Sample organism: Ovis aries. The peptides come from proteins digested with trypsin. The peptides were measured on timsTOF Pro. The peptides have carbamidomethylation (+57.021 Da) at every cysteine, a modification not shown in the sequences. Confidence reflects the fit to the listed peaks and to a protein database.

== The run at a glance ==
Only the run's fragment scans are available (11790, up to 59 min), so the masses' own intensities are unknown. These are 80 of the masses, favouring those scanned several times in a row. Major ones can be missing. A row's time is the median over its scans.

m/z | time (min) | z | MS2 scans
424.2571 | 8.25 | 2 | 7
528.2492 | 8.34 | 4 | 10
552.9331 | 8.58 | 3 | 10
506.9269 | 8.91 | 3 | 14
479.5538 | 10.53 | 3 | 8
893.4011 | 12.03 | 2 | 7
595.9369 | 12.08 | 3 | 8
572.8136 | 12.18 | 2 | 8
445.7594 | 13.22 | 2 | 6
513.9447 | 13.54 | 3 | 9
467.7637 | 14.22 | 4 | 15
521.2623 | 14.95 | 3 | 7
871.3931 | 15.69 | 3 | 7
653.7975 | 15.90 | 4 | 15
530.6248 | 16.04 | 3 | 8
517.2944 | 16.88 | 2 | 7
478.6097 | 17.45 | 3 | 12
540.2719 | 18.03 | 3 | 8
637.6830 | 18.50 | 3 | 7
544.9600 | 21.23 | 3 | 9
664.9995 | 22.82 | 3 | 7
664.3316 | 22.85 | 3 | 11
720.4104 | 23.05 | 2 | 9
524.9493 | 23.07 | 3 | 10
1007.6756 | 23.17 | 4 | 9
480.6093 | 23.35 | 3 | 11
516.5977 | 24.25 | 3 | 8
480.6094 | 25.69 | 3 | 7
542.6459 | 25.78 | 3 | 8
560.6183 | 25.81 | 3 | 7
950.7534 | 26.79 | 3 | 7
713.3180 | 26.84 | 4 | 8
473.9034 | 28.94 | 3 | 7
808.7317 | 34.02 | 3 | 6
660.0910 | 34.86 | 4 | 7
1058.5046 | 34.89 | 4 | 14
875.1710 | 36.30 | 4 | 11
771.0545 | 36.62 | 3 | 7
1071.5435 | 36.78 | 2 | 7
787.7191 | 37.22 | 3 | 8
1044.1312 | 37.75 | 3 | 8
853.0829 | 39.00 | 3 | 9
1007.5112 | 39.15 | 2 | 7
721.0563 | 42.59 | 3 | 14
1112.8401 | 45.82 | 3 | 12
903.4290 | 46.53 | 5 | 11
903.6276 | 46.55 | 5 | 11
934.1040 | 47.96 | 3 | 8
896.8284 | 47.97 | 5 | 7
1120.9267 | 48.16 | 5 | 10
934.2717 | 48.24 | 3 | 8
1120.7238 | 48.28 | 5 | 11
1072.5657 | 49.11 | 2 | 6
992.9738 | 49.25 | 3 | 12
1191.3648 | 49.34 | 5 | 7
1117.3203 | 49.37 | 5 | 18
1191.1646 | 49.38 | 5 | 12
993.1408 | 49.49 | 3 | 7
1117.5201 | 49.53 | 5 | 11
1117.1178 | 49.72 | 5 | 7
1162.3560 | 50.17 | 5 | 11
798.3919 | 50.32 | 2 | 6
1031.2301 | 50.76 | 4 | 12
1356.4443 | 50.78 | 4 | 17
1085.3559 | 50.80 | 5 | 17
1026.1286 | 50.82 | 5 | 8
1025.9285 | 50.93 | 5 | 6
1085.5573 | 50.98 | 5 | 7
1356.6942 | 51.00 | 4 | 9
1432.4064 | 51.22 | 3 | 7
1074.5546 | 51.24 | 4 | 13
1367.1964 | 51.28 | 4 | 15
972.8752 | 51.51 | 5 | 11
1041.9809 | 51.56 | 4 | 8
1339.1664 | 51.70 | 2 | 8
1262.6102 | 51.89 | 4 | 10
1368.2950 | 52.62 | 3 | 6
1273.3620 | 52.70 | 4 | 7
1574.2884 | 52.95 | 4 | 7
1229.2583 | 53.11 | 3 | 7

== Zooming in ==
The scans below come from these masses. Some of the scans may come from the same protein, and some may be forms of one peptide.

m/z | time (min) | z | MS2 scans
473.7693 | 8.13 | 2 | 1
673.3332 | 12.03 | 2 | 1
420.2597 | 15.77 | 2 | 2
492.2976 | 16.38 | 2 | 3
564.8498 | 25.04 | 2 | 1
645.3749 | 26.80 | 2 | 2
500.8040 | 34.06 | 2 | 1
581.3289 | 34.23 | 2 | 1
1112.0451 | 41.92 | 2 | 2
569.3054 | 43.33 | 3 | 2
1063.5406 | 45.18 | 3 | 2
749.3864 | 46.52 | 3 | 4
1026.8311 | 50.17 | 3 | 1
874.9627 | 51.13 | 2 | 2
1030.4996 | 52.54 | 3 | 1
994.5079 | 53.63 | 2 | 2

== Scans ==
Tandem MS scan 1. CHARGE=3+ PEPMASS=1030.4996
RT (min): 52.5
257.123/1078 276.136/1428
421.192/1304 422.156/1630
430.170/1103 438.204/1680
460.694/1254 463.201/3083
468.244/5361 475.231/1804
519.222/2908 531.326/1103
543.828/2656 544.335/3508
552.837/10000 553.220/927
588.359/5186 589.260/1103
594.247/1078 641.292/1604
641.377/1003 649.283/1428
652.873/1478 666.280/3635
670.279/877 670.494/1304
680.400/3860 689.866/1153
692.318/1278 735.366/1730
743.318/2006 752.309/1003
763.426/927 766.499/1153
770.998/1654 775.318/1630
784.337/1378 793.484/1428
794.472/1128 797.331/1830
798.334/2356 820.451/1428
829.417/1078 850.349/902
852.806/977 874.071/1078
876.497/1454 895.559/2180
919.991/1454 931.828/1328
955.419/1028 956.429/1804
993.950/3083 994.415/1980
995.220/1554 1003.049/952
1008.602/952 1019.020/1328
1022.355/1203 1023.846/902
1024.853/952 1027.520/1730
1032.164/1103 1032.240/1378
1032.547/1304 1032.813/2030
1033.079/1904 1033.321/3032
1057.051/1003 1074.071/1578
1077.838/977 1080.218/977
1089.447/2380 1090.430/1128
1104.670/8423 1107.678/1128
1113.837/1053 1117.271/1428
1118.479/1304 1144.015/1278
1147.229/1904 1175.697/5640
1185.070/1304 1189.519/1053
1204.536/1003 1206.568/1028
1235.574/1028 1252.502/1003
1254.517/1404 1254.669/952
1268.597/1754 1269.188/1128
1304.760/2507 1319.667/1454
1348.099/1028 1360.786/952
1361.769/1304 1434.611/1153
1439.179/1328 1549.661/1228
Rank 1: GFADQFMYEYSINYGQAPLTLLVGYTK - probable
From: GC vitamin D binding protein (GC, A0AC11ANI3)
Peak labels:
m/z 257.123: internal GQA
m/z 276.136: b3
m/z 468.244: y4
m/z 519.222: b5
m/z 543.828: y10-H2O^2+
m/z 544.335: y10-H2O^2+ isotope
m/z 552.837: y10^2+
m/z 588.359: y11^2+
m/z 680.400: y6
m/z 793.484: y7
m/z 797.331: b7
m/z 1057.051: y19-NH3^2+
m/z 1089.447: b9
m/z 1104.670: y10
m/z 1175.697: y11
m/z 1252.502: b10
m/z 1360.786: y13
m/z 1434.611: b12-H2O

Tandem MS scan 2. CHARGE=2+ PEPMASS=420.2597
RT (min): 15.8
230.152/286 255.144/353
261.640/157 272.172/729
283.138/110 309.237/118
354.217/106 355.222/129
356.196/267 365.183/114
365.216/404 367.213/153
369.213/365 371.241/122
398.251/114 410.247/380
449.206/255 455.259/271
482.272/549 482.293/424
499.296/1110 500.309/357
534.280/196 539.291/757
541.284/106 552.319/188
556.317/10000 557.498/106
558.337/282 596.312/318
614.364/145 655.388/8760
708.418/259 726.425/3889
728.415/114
Rank 1: LAVGQVPR - confident
From: Transketolase (JEQ12_008381, A0A6P3EPF2)
Peak labels:
m/z 255.144: y2-NH3
m/z 272.172: y2
m/z 354.217: y3-NH3
m/z 371.241: y3
m/z 482.272: y4-NH3
m/z 499.296: y4
m/z 539.291: y5-NH3
m/z 556.317: y5
m/z 655.388: y6
m/z 726.425: y7

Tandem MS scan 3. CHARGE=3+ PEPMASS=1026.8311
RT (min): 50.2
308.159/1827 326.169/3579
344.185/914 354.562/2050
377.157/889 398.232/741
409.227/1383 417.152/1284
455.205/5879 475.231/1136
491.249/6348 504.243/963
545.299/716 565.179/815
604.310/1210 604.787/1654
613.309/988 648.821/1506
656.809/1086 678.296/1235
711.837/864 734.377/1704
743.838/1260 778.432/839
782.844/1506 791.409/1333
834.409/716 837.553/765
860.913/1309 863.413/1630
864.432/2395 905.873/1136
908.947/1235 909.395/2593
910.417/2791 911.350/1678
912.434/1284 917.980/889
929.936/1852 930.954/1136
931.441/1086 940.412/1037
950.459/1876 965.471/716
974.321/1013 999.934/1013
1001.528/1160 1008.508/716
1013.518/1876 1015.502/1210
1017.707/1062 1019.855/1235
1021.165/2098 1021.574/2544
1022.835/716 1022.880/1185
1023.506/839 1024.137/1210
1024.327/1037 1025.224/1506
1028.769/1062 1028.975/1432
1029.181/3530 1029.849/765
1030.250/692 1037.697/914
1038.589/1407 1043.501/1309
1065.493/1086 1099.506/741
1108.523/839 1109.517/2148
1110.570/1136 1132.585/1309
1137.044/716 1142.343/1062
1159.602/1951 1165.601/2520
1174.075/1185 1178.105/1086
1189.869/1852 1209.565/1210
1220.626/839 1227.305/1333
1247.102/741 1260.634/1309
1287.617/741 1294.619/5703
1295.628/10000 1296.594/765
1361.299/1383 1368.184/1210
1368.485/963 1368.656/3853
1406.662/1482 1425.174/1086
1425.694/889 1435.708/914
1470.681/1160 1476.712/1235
Rank 1: ETIFPYLENIPDPQVNWIPCQDPHR - probable
From: Pantetheinase (JEQ12_018854, A0A836D0X1)
Peak labels:
m/z 326.169: b3-H2O
m/z 344.185: b3
m/z 409.227: y3
m/z 455.205: y7^2+
m/z 491.249: b4
m/z 604.787: y9^2+
m/z 909.395: y7
m/z 912.434: y22^3+
m/z 929.936: y15^2+
m/z 1021.165: precursor-NH3^3+
m/z 1043.501: y17^2+
m/z 1099.506: y18-NH3^2+
m/z 1220.626: b10
m/z 1294.619: y21^2+

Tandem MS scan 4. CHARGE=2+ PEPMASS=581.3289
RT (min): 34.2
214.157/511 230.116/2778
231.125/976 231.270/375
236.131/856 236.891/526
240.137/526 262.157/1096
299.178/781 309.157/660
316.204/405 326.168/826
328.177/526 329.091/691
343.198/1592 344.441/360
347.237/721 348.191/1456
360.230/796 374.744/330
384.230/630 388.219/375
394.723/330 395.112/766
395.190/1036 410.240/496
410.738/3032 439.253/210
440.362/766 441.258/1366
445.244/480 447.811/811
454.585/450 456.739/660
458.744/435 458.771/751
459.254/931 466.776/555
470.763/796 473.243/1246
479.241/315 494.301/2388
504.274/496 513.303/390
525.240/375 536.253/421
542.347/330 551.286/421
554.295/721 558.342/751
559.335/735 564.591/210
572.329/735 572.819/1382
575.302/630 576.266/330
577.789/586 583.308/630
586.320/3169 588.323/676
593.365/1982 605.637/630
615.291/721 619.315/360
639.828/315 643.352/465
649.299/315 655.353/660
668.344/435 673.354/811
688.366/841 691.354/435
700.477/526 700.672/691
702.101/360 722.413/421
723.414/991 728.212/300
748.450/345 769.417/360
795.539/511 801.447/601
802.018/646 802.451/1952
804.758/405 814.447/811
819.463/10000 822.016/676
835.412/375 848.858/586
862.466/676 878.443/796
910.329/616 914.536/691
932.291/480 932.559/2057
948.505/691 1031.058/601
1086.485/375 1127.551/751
Rank 1: TQIPEVFLSK - confident
From: GC vitamin D binding protein (GC, A0AC11ANI3)
Peak labels:
m/z 230.116: b2
m/z 326.168: b3-NH3
m/z 343.198: b3
m/z 347.237: y3
m/z 348.191: internal FLS
m/z 360.230: internal VFL
m/z 410.240: y7^2+
m/z 466.776: y8^2+
m/z 473.243: internal PEVF
m/z 494.301: y4
m/z 551.286: b5-H2O
m/z 572.329: precursor-H2O^2+
m/z 572.819: precursor-NH3^2+
m/z 593.365: y5
m/z 722.413: y6
m/z 801.447: y7-H2O
m/z 802.451: y7-NH3
m/z 819.463: y7
m/z 914.536: y8-H2O
m/z 932.559: y8

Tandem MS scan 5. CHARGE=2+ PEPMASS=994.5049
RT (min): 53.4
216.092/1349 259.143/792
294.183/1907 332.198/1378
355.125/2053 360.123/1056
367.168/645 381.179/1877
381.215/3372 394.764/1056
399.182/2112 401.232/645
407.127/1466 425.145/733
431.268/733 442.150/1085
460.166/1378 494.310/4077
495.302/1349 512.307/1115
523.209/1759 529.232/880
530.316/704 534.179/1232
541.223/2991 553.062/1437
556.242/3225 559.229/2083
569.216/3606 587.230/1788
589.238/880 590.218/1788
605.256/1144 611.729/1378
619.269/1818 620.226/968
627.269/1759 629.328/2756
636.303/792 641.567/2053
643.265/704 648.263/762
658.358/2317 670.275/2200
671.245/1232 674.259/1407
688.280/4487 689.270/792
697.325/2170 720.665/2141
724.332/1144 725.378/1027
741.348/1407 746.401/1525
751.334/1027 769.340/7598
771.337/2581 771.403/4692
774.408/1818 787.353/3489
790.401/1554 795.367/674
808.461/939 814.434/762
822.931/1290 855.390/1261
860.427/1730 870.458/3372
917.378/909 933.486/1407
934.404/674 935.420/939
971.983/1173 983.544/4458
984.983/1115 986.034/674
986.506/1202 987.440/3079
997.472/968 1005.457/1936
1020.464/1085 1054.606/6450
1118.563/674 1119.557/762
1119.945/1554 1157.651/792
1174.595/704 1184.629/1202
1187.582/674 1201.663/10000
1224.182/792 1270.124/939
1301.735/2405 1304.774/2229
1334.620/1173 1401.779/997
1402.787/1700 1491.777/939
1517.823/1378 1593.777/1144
Rank 1: DLDQDTVFALVNYISFK - confident
From: Alpha-1-antiproteinase (P12725)
Peak labels:
m/z 294.183: y2
m/z 332.198: internal FAL
m/z 381.215: y3
m/z 431.268: internal VFAL
m/z 460.166: internal DQDT
m/z 569.216: b5-H2O
m/z 587.230: b5
m/z 670.275: b6-H2O
m/z 671.245: b6-NH3
m/z 688.280: b6
m/z 769.340: b7-H2O
m/z 771.403: y6
m/z 787.353: b7
m/z 814.434: y14-NH3^2+
m/z 822.931: y14^2+
m/z 870.458: y7
m/z 917.378: b8-NH3
m/z 934.404: b8
m/z 983.544: y8
m/z 987.440: b9-H2O
m/z 1005.457: b9
m/z 1054.606: y9
m/z 1184.629: y10-NH3
m/z 1201.663: y10
m/z 1401.779: y12
m/z 1402.787: y12 isotope

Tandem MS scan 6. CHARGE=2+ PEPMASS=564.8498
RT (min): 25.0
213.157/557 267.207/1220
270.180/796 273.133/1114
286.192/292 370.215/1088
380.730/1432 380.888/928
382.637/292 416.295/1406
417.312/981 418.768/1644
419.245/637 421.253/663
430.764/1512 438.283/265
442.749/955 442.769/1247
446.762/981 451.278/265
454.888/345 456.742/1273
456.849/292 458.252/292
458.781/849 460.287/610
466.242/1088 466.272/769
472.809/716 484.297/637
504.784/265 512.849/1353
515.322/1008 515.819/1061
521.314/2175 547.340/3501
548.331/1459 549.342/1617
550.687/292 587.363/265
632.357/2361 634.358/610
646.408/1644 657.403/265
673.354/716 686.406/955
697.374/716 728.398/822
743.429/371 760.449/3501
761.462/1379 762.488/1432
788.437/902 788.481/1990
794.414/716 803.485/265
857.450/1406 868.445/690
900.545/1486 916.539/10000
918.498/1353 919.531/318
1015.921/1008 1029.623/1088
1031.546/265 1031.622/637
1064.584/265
Rank 1: VLGVNVMLRK - confident
From: Nestin (JEQ12_000994, A0A836APV3)
Peak labels:
m/z 213.157: b2
m/z 270.180: b3
m/z 286.192: y2-NH3
m/z 380.730: y6^2+
m/z 416.295: y3
m/z 458.781: y8^2+
m/z 466.272: b5-NH3
m/z 515.322: y9^2+
m/z 515.819: y9^2+ isotope
m/z 547.340: y4
m/z 646.408: y5
m/z 743.429: y6-NH3
m/z 760.449: y6
m/z 916.539: y8
m/z 1029.623: y9

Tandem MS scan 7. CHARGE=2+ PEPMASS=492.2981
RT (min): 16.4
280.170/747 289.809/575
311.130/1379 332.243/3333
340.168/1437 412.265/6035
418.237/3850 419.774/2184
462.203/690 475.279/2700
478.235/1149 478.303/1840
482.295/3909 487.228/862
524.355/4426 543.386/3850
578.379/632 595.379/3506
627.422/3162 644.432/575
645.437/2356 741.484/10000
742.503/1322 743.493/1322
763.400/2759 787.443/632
Rank 1: NQPTVIIAK - probable
From: Transketolase (JEQ12_008381, A0A6P3EPF2)
Peak labels:
m/z 340.168: b3
m/z 543.386: y5
m/z 595.379: internal PTVIIA
m/z 644.432: y6
m/z 741.484: y7

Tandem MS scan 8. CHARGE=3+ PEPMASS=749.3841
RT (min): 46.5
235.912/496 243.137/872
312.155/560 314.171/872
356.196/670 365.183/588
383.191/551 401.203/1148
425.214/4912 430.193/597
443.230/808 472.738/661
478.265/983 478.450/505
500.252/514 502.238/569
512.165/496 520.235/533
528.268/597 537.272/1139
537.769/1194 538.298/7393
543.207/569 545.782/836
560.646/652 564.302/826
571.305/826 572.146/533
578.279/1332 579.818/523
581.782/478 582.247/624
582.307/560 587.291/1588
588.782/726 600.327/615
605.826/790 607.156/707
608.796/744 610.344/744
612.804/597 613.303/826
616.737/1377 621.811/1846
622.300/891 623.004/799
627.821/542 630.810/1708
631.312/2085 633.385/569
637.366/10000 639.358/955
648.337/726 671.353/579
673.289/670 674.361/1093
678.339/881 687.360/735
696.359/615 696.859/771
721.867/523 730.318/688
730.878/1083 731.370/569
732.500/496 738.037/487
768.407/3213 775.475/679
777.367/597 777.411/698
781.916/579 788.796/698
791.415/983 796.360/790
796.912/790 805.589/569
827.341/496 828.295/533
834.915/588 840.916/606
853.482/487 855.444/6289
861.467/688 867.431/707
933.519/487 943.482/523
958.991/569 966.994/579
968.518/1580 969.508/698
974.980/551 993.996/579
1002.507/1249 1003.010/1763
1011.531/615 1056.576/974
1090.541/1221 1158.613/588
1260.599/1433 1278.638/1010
Rank 1: ELASLGKEDFTSLSMVLYSR - confident
From: GC vitamin D binding protein (GC, A0AC11ANI3)
Peak labels:
m/z 243.137: b2
m/z 314.171: b3
m/z 383.191: b4-H2O
m/z 401.203: b4
m/z 425.214: y3
m/z 430.193: internal GKED
m/z 537.272: b10-NH3^2+
m/z 537.769: b10-NH3^2+ isotope
m/z 538.298: y4
m/z 545.782: b10^2+
m/z 571.305: b6
m/z 587.291: b11-H2O^2+
m/z 630.810: b12-H2O^2+
m/z 631.312: b12-NH3^2+
m/z 637.366: y5
m/z 687.360: b13-H2O^2+
m/z 696.359: b13^2+
m/z 696.859: b13^2+ isotope
m/z 730.878: b14-H2O^2+
m/z 731.370: b14-NH3^2+
m/z 768.407: y6
m/z 855.444: y7
m/z 943.482: b9
m/z 966.994: y17^2+
m/z 968.518: y8
m/z 993.996: y18-NH3^2+
m/z 1002.507: y18^2+
m/z 1003.010: y18^2+ isotope
m/z 1090.541: b10
m/z 1260.599: b12-H2O
m/z 1278.638: b12

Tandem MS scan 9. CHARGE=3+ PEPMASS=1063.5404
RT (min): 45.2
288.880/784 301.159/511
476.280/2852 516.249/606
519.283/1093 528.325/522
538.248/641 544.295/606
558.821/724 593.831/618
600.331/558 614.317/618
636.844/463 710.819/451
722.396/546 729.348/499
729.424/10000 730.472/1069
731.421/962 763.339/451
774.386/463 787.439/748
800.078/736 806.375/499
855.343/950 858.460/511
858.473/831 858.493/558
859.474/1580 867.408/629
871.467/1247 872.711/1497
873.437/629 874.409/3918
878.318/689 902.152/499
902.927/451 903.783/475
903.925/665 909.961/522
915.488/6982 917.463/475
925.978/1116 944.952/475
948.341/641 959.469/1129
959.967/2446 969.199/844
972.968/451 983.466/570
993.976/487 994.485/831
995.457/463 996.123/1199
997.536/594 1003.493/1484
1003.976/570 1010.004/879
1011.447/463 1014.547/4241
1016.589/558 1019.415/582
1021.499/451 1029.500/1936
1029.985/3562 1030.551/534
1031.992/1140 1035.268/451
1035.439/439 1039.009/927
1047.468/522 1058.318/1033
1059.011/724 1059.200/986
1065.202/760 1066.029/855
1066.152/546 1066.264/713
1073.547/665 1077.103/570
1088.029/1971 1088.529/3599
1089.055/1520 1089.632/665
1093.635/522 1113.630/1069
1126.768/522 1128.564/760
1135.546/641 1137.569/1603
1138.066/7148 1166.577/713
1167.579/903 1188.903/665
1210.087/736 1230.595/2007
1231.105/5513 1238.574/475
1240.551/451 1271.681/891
Rank 1: ILTVEDHYYEGGIGEAVASAVVGEPGVTVTR - probable
From: Transketolase (JEQ12_008381, A0A6P3EPF2)
Peak labels:
m/z 476.280: y4
m/z 729.424: y7
m/z 774.386: b14^2+
m/z 858.473: y8
m/z 874.409: b16^2+
m/z 915.488: y9
m/z 959.469: b18^2+
m/z 959.967: b18^2+ isotope
m/z 993.976: b19-H2O^2+
m/z 994.485: b19-H2O^2+ isotope
m/z 997.536: y10-NH3
m/z 1014.547: y10
m/z 1029.500: b20-H2O^2+
m/z 1088.029: b21^2+
m/z 1088.529: b21^2+ isotope
m/z 1113.630: y11
m/z 1128.564: b22-H2O^2+
m/z 1137.569: b22^2+
m/z 1230.595: b24^2+
m/z 1231.105: b24^2+ isotope
m/z 1271.681: y13

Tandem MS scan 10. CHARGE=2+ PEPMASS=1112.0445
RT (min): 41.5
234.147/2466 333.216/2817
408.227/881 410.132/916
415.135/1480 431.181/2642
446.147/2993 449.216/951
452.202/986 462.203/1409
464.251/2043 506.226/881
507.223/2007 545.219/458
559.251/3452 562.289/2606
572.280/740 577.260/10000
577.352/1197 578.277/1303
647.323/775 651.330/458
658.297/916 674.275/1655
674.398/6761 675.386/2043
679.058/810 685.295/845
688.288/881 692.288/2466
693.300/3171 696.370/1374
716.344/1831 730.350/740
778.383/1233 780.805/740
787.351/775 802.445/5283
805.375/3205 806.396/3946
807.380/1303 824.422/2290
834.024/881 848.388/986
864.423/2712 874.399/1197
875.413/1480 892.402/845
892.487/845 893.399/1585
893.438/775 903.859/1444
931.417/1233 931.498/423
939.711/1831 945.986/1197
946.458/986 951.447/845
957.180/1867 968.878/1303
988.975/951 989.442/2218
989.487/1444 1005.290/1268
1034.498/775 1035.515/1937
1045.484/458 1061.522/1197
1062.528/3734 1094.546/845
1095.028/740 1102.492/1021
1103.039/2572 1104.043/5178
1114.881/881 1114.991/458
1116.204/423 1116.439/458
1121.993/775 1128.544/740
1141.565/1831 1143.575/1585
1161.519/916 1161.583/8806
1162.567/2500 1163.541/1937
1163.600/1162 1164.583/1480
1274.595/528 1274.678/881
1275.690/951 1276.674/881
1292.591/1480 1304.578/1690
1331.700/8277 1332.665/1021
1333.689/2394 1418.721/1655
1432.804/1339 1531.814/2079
Rank 1: VFSN(deam)GADLSGITEEQPLMVSK - probable
From: Alpha-1-antiproteinase (P12725)
Peak labels:
m/z 234.147: y2
m/z 333.216: y3
m/z 464.251: y4
m/z 506.226: b5
m/z 559.251: b6-H2O
m/z 572.280: y10-H2O^2+
m/z 577.260: b6
m/z 674.275: b7-H2O
m/z 674.398: y6
m/z 692.288: b7
m/z 787.351: b8-H2O
m/z 802.445: y7
m/z 805.375: b8
m/z 874.399: b9-H2O
m/z 892.402: b9
m/z 931.417: b10-H2O
m/z 931.498: y8
m/z 988.975: y19^2+
m/z 1045.484: b11-NH3
m/z 1062.528: b11
m/z 1103.039: precursor-H2O^2+
m/z 1143.575: y10-H2O
m/z 1161.583: y10
m/z 1163.541: b12
m/z 1274.595: b13-H2O
m/z 1274.678: y11
m/z 1275.690: y11 isotope
m/z 1292.591: b13
m/z 1331.700: y12
m/z 1418.721: y13
m/z 1531.814: y14

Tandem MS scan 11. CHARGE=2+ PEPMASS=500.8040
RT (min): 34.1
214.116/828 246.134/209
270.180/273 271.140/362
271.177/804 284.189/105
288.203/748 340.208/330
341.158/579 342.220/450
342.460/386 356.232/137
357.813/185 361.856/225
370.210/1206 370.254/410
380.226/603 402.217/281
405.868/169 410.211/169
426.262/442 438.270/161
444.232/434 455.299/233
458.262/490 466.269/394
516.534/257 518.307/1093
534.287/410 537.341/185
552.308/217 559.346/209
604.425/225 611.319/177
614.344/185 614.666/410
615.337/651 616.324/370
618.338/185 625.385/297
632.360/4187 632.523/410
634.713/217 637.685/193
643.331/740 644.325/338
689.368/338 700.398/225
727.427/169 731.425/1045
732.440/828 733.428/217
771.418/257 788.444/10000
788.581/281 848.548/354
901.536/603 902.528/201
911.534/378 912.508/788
Against scan 6, the neutral mass is about 128.09 Da lighter. Shared peaks include scan 6's b3. Shifted by that mass: that scan's y3 to 288.203 (y2 here), y5 to 518.307 (y4 here), y6 to 632.360 (y5 here), y8 to 788.444 (y7 here), y9 to 901.536 (y8 here).
Rank 1: VLGVNVMLR - confident
From: Nestin (JEQ12_000994, A0A836APV3)
Peak labels:
m/z 270.180: b3
m/z 271.140: internal GVN
m/z 271.177: y2-NH3
m/z 288.203: y2
m/z 370.210: internal GVNV
m/z 402.217: y3-NH3
m/z 466.269: b5-NH3
m/z 518.307: y4
m/z 615.337: y5-NH3
m/z 632.360: y5
m/z 731.425: y6
m/z 771.418: y7-NH3
m/z 788.444: y7
m/z 901.536: y8

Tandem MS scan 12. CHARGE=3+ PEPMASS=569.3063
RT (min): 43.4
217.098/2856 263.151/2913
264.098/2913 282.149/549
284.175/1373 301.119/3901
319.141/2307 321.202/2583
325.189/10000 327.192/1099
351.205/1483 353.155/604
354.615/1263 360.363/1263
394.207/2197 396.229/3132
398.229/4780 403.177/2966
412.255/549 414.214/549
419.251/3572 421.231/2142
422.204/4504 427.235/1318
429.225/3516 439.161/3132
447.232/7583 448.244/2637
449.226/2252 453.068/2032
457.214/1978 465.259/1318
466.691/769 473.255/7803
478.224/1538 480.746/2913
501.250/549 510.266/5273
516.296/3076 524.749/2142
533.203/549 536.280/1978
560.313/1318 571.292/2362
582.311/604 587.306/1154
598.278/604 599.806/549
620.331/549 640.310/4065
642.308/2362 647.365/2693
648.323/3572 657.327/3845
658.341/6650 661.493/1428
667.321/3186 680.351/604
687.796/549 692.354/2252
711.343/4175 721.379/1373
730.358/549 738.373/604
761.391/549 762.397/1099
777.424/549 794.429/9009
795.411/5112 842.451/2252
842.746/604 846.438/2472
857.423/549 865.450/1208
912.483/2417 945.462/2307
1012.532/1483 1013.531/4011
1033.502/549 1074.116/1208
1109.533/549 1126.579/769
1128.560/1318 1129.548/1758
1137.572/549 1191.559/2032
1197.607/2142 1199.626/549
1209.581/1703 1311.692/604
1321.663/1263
Rank 1: IAPNLANFAFSIYHK - confident
From: Alpha-1-antiproteinase (P12725)
Peak labels:
m/z 284.175: y2
m/z 396.229: b4
m/z 429.225: y3-H2O
m/z 447.232: y3
m/z 560.313: y4
m/z 761.391: y13^2+
m/z 794.429: y6
m/z 865.450: y7
m/z 912.483: b9
m/z 1012.532: y8
m/z 1109.533: y9-NH3
m/z 1126.579: y9
m/z 1129.548: b11-NH3
m/z 1197.607: y10

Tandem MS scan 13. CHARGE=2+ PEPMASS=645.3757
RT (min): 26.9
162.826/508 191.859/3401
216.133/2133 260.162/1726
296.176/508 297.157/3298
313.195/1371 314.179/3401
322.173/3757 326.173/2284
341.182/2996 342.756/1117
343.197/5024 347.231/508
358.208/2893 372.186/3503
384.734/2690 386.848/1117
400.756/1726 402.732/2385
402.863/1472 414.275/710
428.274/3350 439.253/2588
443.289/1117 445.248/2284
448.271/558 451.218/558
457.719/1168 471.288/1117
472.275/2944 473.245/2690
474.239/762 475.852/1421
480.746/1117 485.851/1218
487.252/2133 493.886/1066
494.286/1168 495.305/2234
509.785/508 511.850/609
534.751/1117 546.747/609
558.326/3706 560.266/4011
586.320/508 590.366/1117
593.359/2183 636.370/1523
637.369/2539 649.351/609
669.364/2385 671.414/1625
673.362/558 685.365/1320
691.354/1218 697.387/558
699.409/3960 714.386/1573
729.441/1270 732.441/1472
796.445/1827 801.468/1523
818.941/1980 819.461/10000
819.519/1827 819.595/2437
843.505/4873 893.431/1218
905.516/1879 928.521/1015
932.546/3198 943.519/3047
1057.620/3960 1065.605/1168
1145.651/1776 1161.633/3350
Against scan 4, this peptide measures about 128.09 Da heavier. The peaks in common include scan 4's y3, y5, y7 and y8. Shifted by that mass: that scan's b2 to 358.208 (b3 here), b3 to 471.288 (b4 here).
Rank 1: KTQIPEVFLSK - confident
From: GC vitamin D binding protein (GC, A0AC11ANI3)
Peak labels:
m/z 216.133: y2-H2O
m/z 326.173: internal PEV
m/z 341.182: b3-NH3
m/z 343.197: internal TQI
m/z 347.231: y3
m/z 358.208: b3
m/z 439.253: internal IPEV
m/z 471.288: b4
m/z 472.275: b8^2+
m/z 586.320: internal PEVFL
m/z 593.359: y5
m/z 636.370: precursor-H2O^2+
m/z 697.387: b6
m/z 796.445: b7
m/z 819.461: y7
m/z 932.546: y8
m/z 943.519: b8
m/z 1161.633: y10

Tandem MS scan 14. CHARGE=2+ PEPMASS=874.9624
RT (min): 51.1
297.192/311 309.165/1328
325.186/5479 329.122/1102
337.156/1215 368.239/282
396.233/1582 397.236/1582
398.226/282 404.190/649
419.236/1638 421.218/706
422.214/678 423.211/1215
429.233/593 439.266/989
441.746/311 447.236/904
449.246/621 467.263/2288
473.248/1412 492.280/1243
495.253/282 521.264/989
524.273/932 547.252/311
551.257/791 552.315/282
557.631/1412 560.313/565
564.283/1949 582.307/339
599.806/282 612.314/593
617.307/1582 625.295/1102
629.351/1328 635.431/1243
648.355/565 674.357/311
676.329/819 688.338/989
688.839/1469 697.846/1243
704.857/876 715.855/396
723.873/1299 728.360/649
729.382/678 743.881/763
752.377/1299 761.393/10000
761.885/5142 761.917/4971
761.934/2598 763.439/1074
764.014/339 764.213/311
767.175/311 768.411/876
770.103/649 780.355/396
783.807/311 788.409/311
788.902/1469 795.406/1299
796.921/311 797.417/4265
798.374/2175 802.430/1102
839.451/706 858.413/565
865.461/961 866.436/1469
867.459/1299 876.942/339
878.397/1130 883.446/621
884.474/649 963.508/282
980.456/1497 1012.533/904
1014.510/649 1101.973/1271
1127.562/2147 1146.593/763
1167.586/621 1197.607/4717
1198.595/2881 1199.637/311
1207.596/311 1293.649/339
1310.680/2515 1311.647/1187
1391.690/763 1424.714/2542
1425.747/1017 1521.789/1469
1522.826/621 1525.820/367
Relative to scan 12, the neutral mass is about 43.01 Da heavier. The peaks in common include scan 12's y3, y4, y7, y8, y10 and y13^2+.
Rank 1: (carb)-IAPNLANFAFSIYHK - probable
From: Alpha-1-antiproteinase (P12725)
Peak labels:
m/z 297.192: a3
m/z 325.186: b3
m/z 421.218: b4-H2O
m/z 447.236: y3
m/z 552.315: b5
m/z 560.313: y4
m/z 629.351: y5-H2O
m/z 752.377: y13-H2O^2+
m/z 761.393: y13^2+
m/z 788.409: y14-NH3^2+
m/z 796.921: y14^2+
m/z 865.461: y7
m/z 866.436: precursor-NH3^2+
m/z 884.474: b8
m/z 1012.533: y8
m/z 1197.607: y10
m/z 1293.649: y11-NH3
m/z 1310.680: y11
m/z 1424.714: y12
m/z 1521.789: y13

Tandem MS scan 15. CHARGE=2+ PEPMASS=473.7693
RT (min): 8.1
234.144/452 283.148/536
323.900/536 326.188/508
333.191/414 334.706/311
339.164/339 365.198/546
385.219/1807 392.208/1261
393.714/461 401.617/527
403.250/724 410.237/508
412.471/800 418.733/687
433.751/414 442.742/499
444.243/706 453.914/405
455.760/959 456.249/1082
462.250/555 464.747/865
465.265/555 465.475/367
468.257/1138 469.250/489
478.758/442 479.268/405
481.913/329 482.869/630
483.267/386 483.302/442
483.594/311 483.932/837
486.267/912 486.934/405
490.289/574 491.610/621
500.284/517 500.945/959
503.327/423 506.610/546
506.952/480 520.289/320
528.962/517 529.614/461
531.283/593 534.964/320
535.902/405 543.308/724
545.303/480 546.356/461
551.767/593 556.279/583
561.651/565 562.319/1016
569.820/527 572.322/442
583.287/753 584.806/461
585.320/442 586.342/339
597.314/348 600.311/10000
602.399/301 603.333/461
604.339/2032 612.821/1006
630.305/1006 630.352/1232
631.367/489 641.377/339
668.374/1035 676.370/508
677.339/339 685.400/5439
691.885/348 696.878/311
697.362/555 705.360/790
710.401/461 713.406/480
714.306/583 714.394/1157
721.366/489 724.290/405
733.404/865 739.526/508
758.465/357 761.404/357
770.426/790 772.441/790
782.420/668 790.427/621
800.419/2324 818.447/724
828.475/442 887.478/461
Rank 1: RIDTNLSK - confident
From: Succinate dehydrogenase complex iron sulfur subunit B (SDHB, A0AC11BNX3)
Peak labels:
m/z 234.144: y2
m/z 385.219: b3
m/z 392.208: b7-NH3^2+
m/z 444.243: y4-NH3
m/z 468.257: b4-H2O
m/z 486.267: b4
m/z 562.319: y5
m/z 583.287: b5-NH3
m/z 600.311: b5
m/z 677.339: y6
m/z 782.420: b7-H2O
m/z 790.427: y7
m/z 800.419: b7

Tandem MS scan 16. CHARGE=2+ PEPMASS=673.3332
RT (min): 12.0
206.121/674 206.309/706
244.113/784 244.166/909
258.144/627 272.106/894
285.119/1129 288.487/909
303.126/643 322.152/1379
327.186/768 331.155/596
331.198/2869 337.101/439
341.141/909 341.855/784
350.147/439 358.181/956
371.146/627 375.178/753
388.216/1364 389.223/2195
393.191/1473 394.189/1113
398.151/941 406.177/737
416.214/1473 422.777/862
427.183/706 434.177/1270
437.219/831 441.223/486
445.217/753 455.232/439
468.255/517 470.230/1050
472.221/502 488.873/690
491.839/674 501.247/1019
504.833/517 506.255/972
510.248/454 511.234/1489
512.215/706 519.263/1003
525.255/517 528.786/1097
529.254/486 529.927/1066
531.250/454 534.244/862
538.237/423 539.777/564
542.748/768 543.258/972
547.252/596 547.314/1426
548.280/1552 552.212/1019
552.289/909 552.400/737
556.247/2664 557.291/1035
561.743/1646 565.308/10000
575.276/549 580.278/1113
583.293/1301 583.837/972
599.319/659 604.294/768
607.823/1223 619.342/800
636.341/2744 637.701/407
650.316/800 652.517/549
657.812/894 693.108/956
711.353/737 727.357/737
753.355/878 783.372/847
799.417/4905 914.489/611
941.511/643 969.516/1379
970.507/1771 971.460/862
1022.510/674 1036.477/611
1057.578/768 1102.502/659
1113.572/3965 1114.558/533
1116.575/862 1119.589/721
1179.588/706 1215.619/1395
Rank 1: MTGSGIYAPHSPK - confident
From: Pantetheinase (JEQ12_018854, A0A836D0X1)
Peak labels:
m/z 244.166: y2
m/z 258.144: internal SGI
m/z 272.106: b3-H2O
m/z 322.152: internal PHS
m/z 331.198: y3
m/z 393.191: internal APHS
m/z 406.177: a5
m/z 434.177: b5
m/z 468.255: y4
m/z 519.263: a6
m/z 528.786: y10^2+
m/z 529.254: b6-H2O
m/z 542.748: b11-H2O^2+
m/z 547.252: b6
m/z 548.280: y5-NH3
m/z 557.291: y11^2+
m/z 565.308: y5
m/z 607.823: y12^2+
m/z 636.341: y6
m/z 799.417: y7
m/z 969.516: y9
m/z 1102.502: b11
m/z 1113.572: y11

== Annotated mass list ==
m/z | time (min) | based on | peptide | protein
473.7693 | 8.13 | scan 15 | RIDTNLSK | SDHB
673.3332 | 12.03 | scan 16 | MTGSGIYAPHSPK | Pantetheinase (A0A836D0X1)
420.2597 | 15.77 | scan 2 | LAVGQVPR | Transketolase (A0A6P3EPF2)
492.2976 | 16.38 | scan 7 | NQPTVIIAK | Transketolase (A0A6P3EPF2)
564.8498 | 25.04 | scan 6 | VLGVNVMLRK | Nestin (A0A836APV3)
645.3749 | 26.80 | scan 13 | KTQIPEVFLSK | GC vitamin D binding protein (A0AC11ANI3)
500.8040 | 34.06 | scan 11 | VLGVNVMLR | Nestin (A0A836APV3)
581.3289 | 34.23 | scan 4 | TQIPEVFLSK | GC vitamin D binding protein (A0AC11ANI3)
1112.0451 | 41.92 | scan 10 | VFSN(deam)GADLSGITEEQPLMVSK | Alpha-1-antiproteinase (P12725)
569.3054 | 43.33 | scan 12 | IAPNLANFAFSIYHK | Alpha-1-antiproteinase (P12725)
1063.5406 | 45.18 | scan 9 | ILTVEDHYYEGGIGEAVASAVVGEPGVTVTR | Transketolase (A0A6P3EPF2)
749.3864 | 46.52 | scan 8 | ELASLGKEDFTSLSMVLYSR | GC vitamin D binding protein (A0AC11ANI3)
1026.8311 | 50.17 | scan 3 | ETIFPYLENIPDPQVNWIPCQDPHR | Pantetheinase (A0A836D0X1)
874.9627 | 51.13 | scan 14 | (carb)-IAPNLANFAFSIYHK | Alpha-1-antiproteinase (P12725)
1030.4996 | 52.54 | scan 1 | GFADQFMYEYSINYGQAPLTLLVGYTK | GC vitamin D binding protein (A0AC11ANI3)
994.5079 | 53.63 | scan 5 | DLDQDTVFALVNYISFK | Alpha-1-antiproteinase (P12725)

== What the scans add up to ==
- Scans 1, 4, 8 and 13: 4 peptides of GC vitamin D binding protein (GC, A0AC11ANI3). These scans cover residues 31-50, 154-180 and 353-363 of its 475 residues.
- Scans 2, 7 and 9: 3 peptides of Transketolase (JEQ12_008381, A0A6P3EPF2). These scans cover residues 233-241 and 556-594 of its 623 residues.
- Scans 3 and 16: 2 peptides of Pantetheinase (JEQ12_018854, A0A836D0X1). These scans cover residues 530-554 and 713-725 of its 1524 residues.
- Scans 5, 10, 12 and 14: 3 peptides of Alpha-1-antiproteinase (P12725). These scans cover residues 48-62, 197-213 and 333-353 of its 416 residues.
- Scans 6 and 11: 2 peptides of Nestin (JEQ12_000994, A0A836APV3). These scans cover residues 22-31 of its 2131 residues.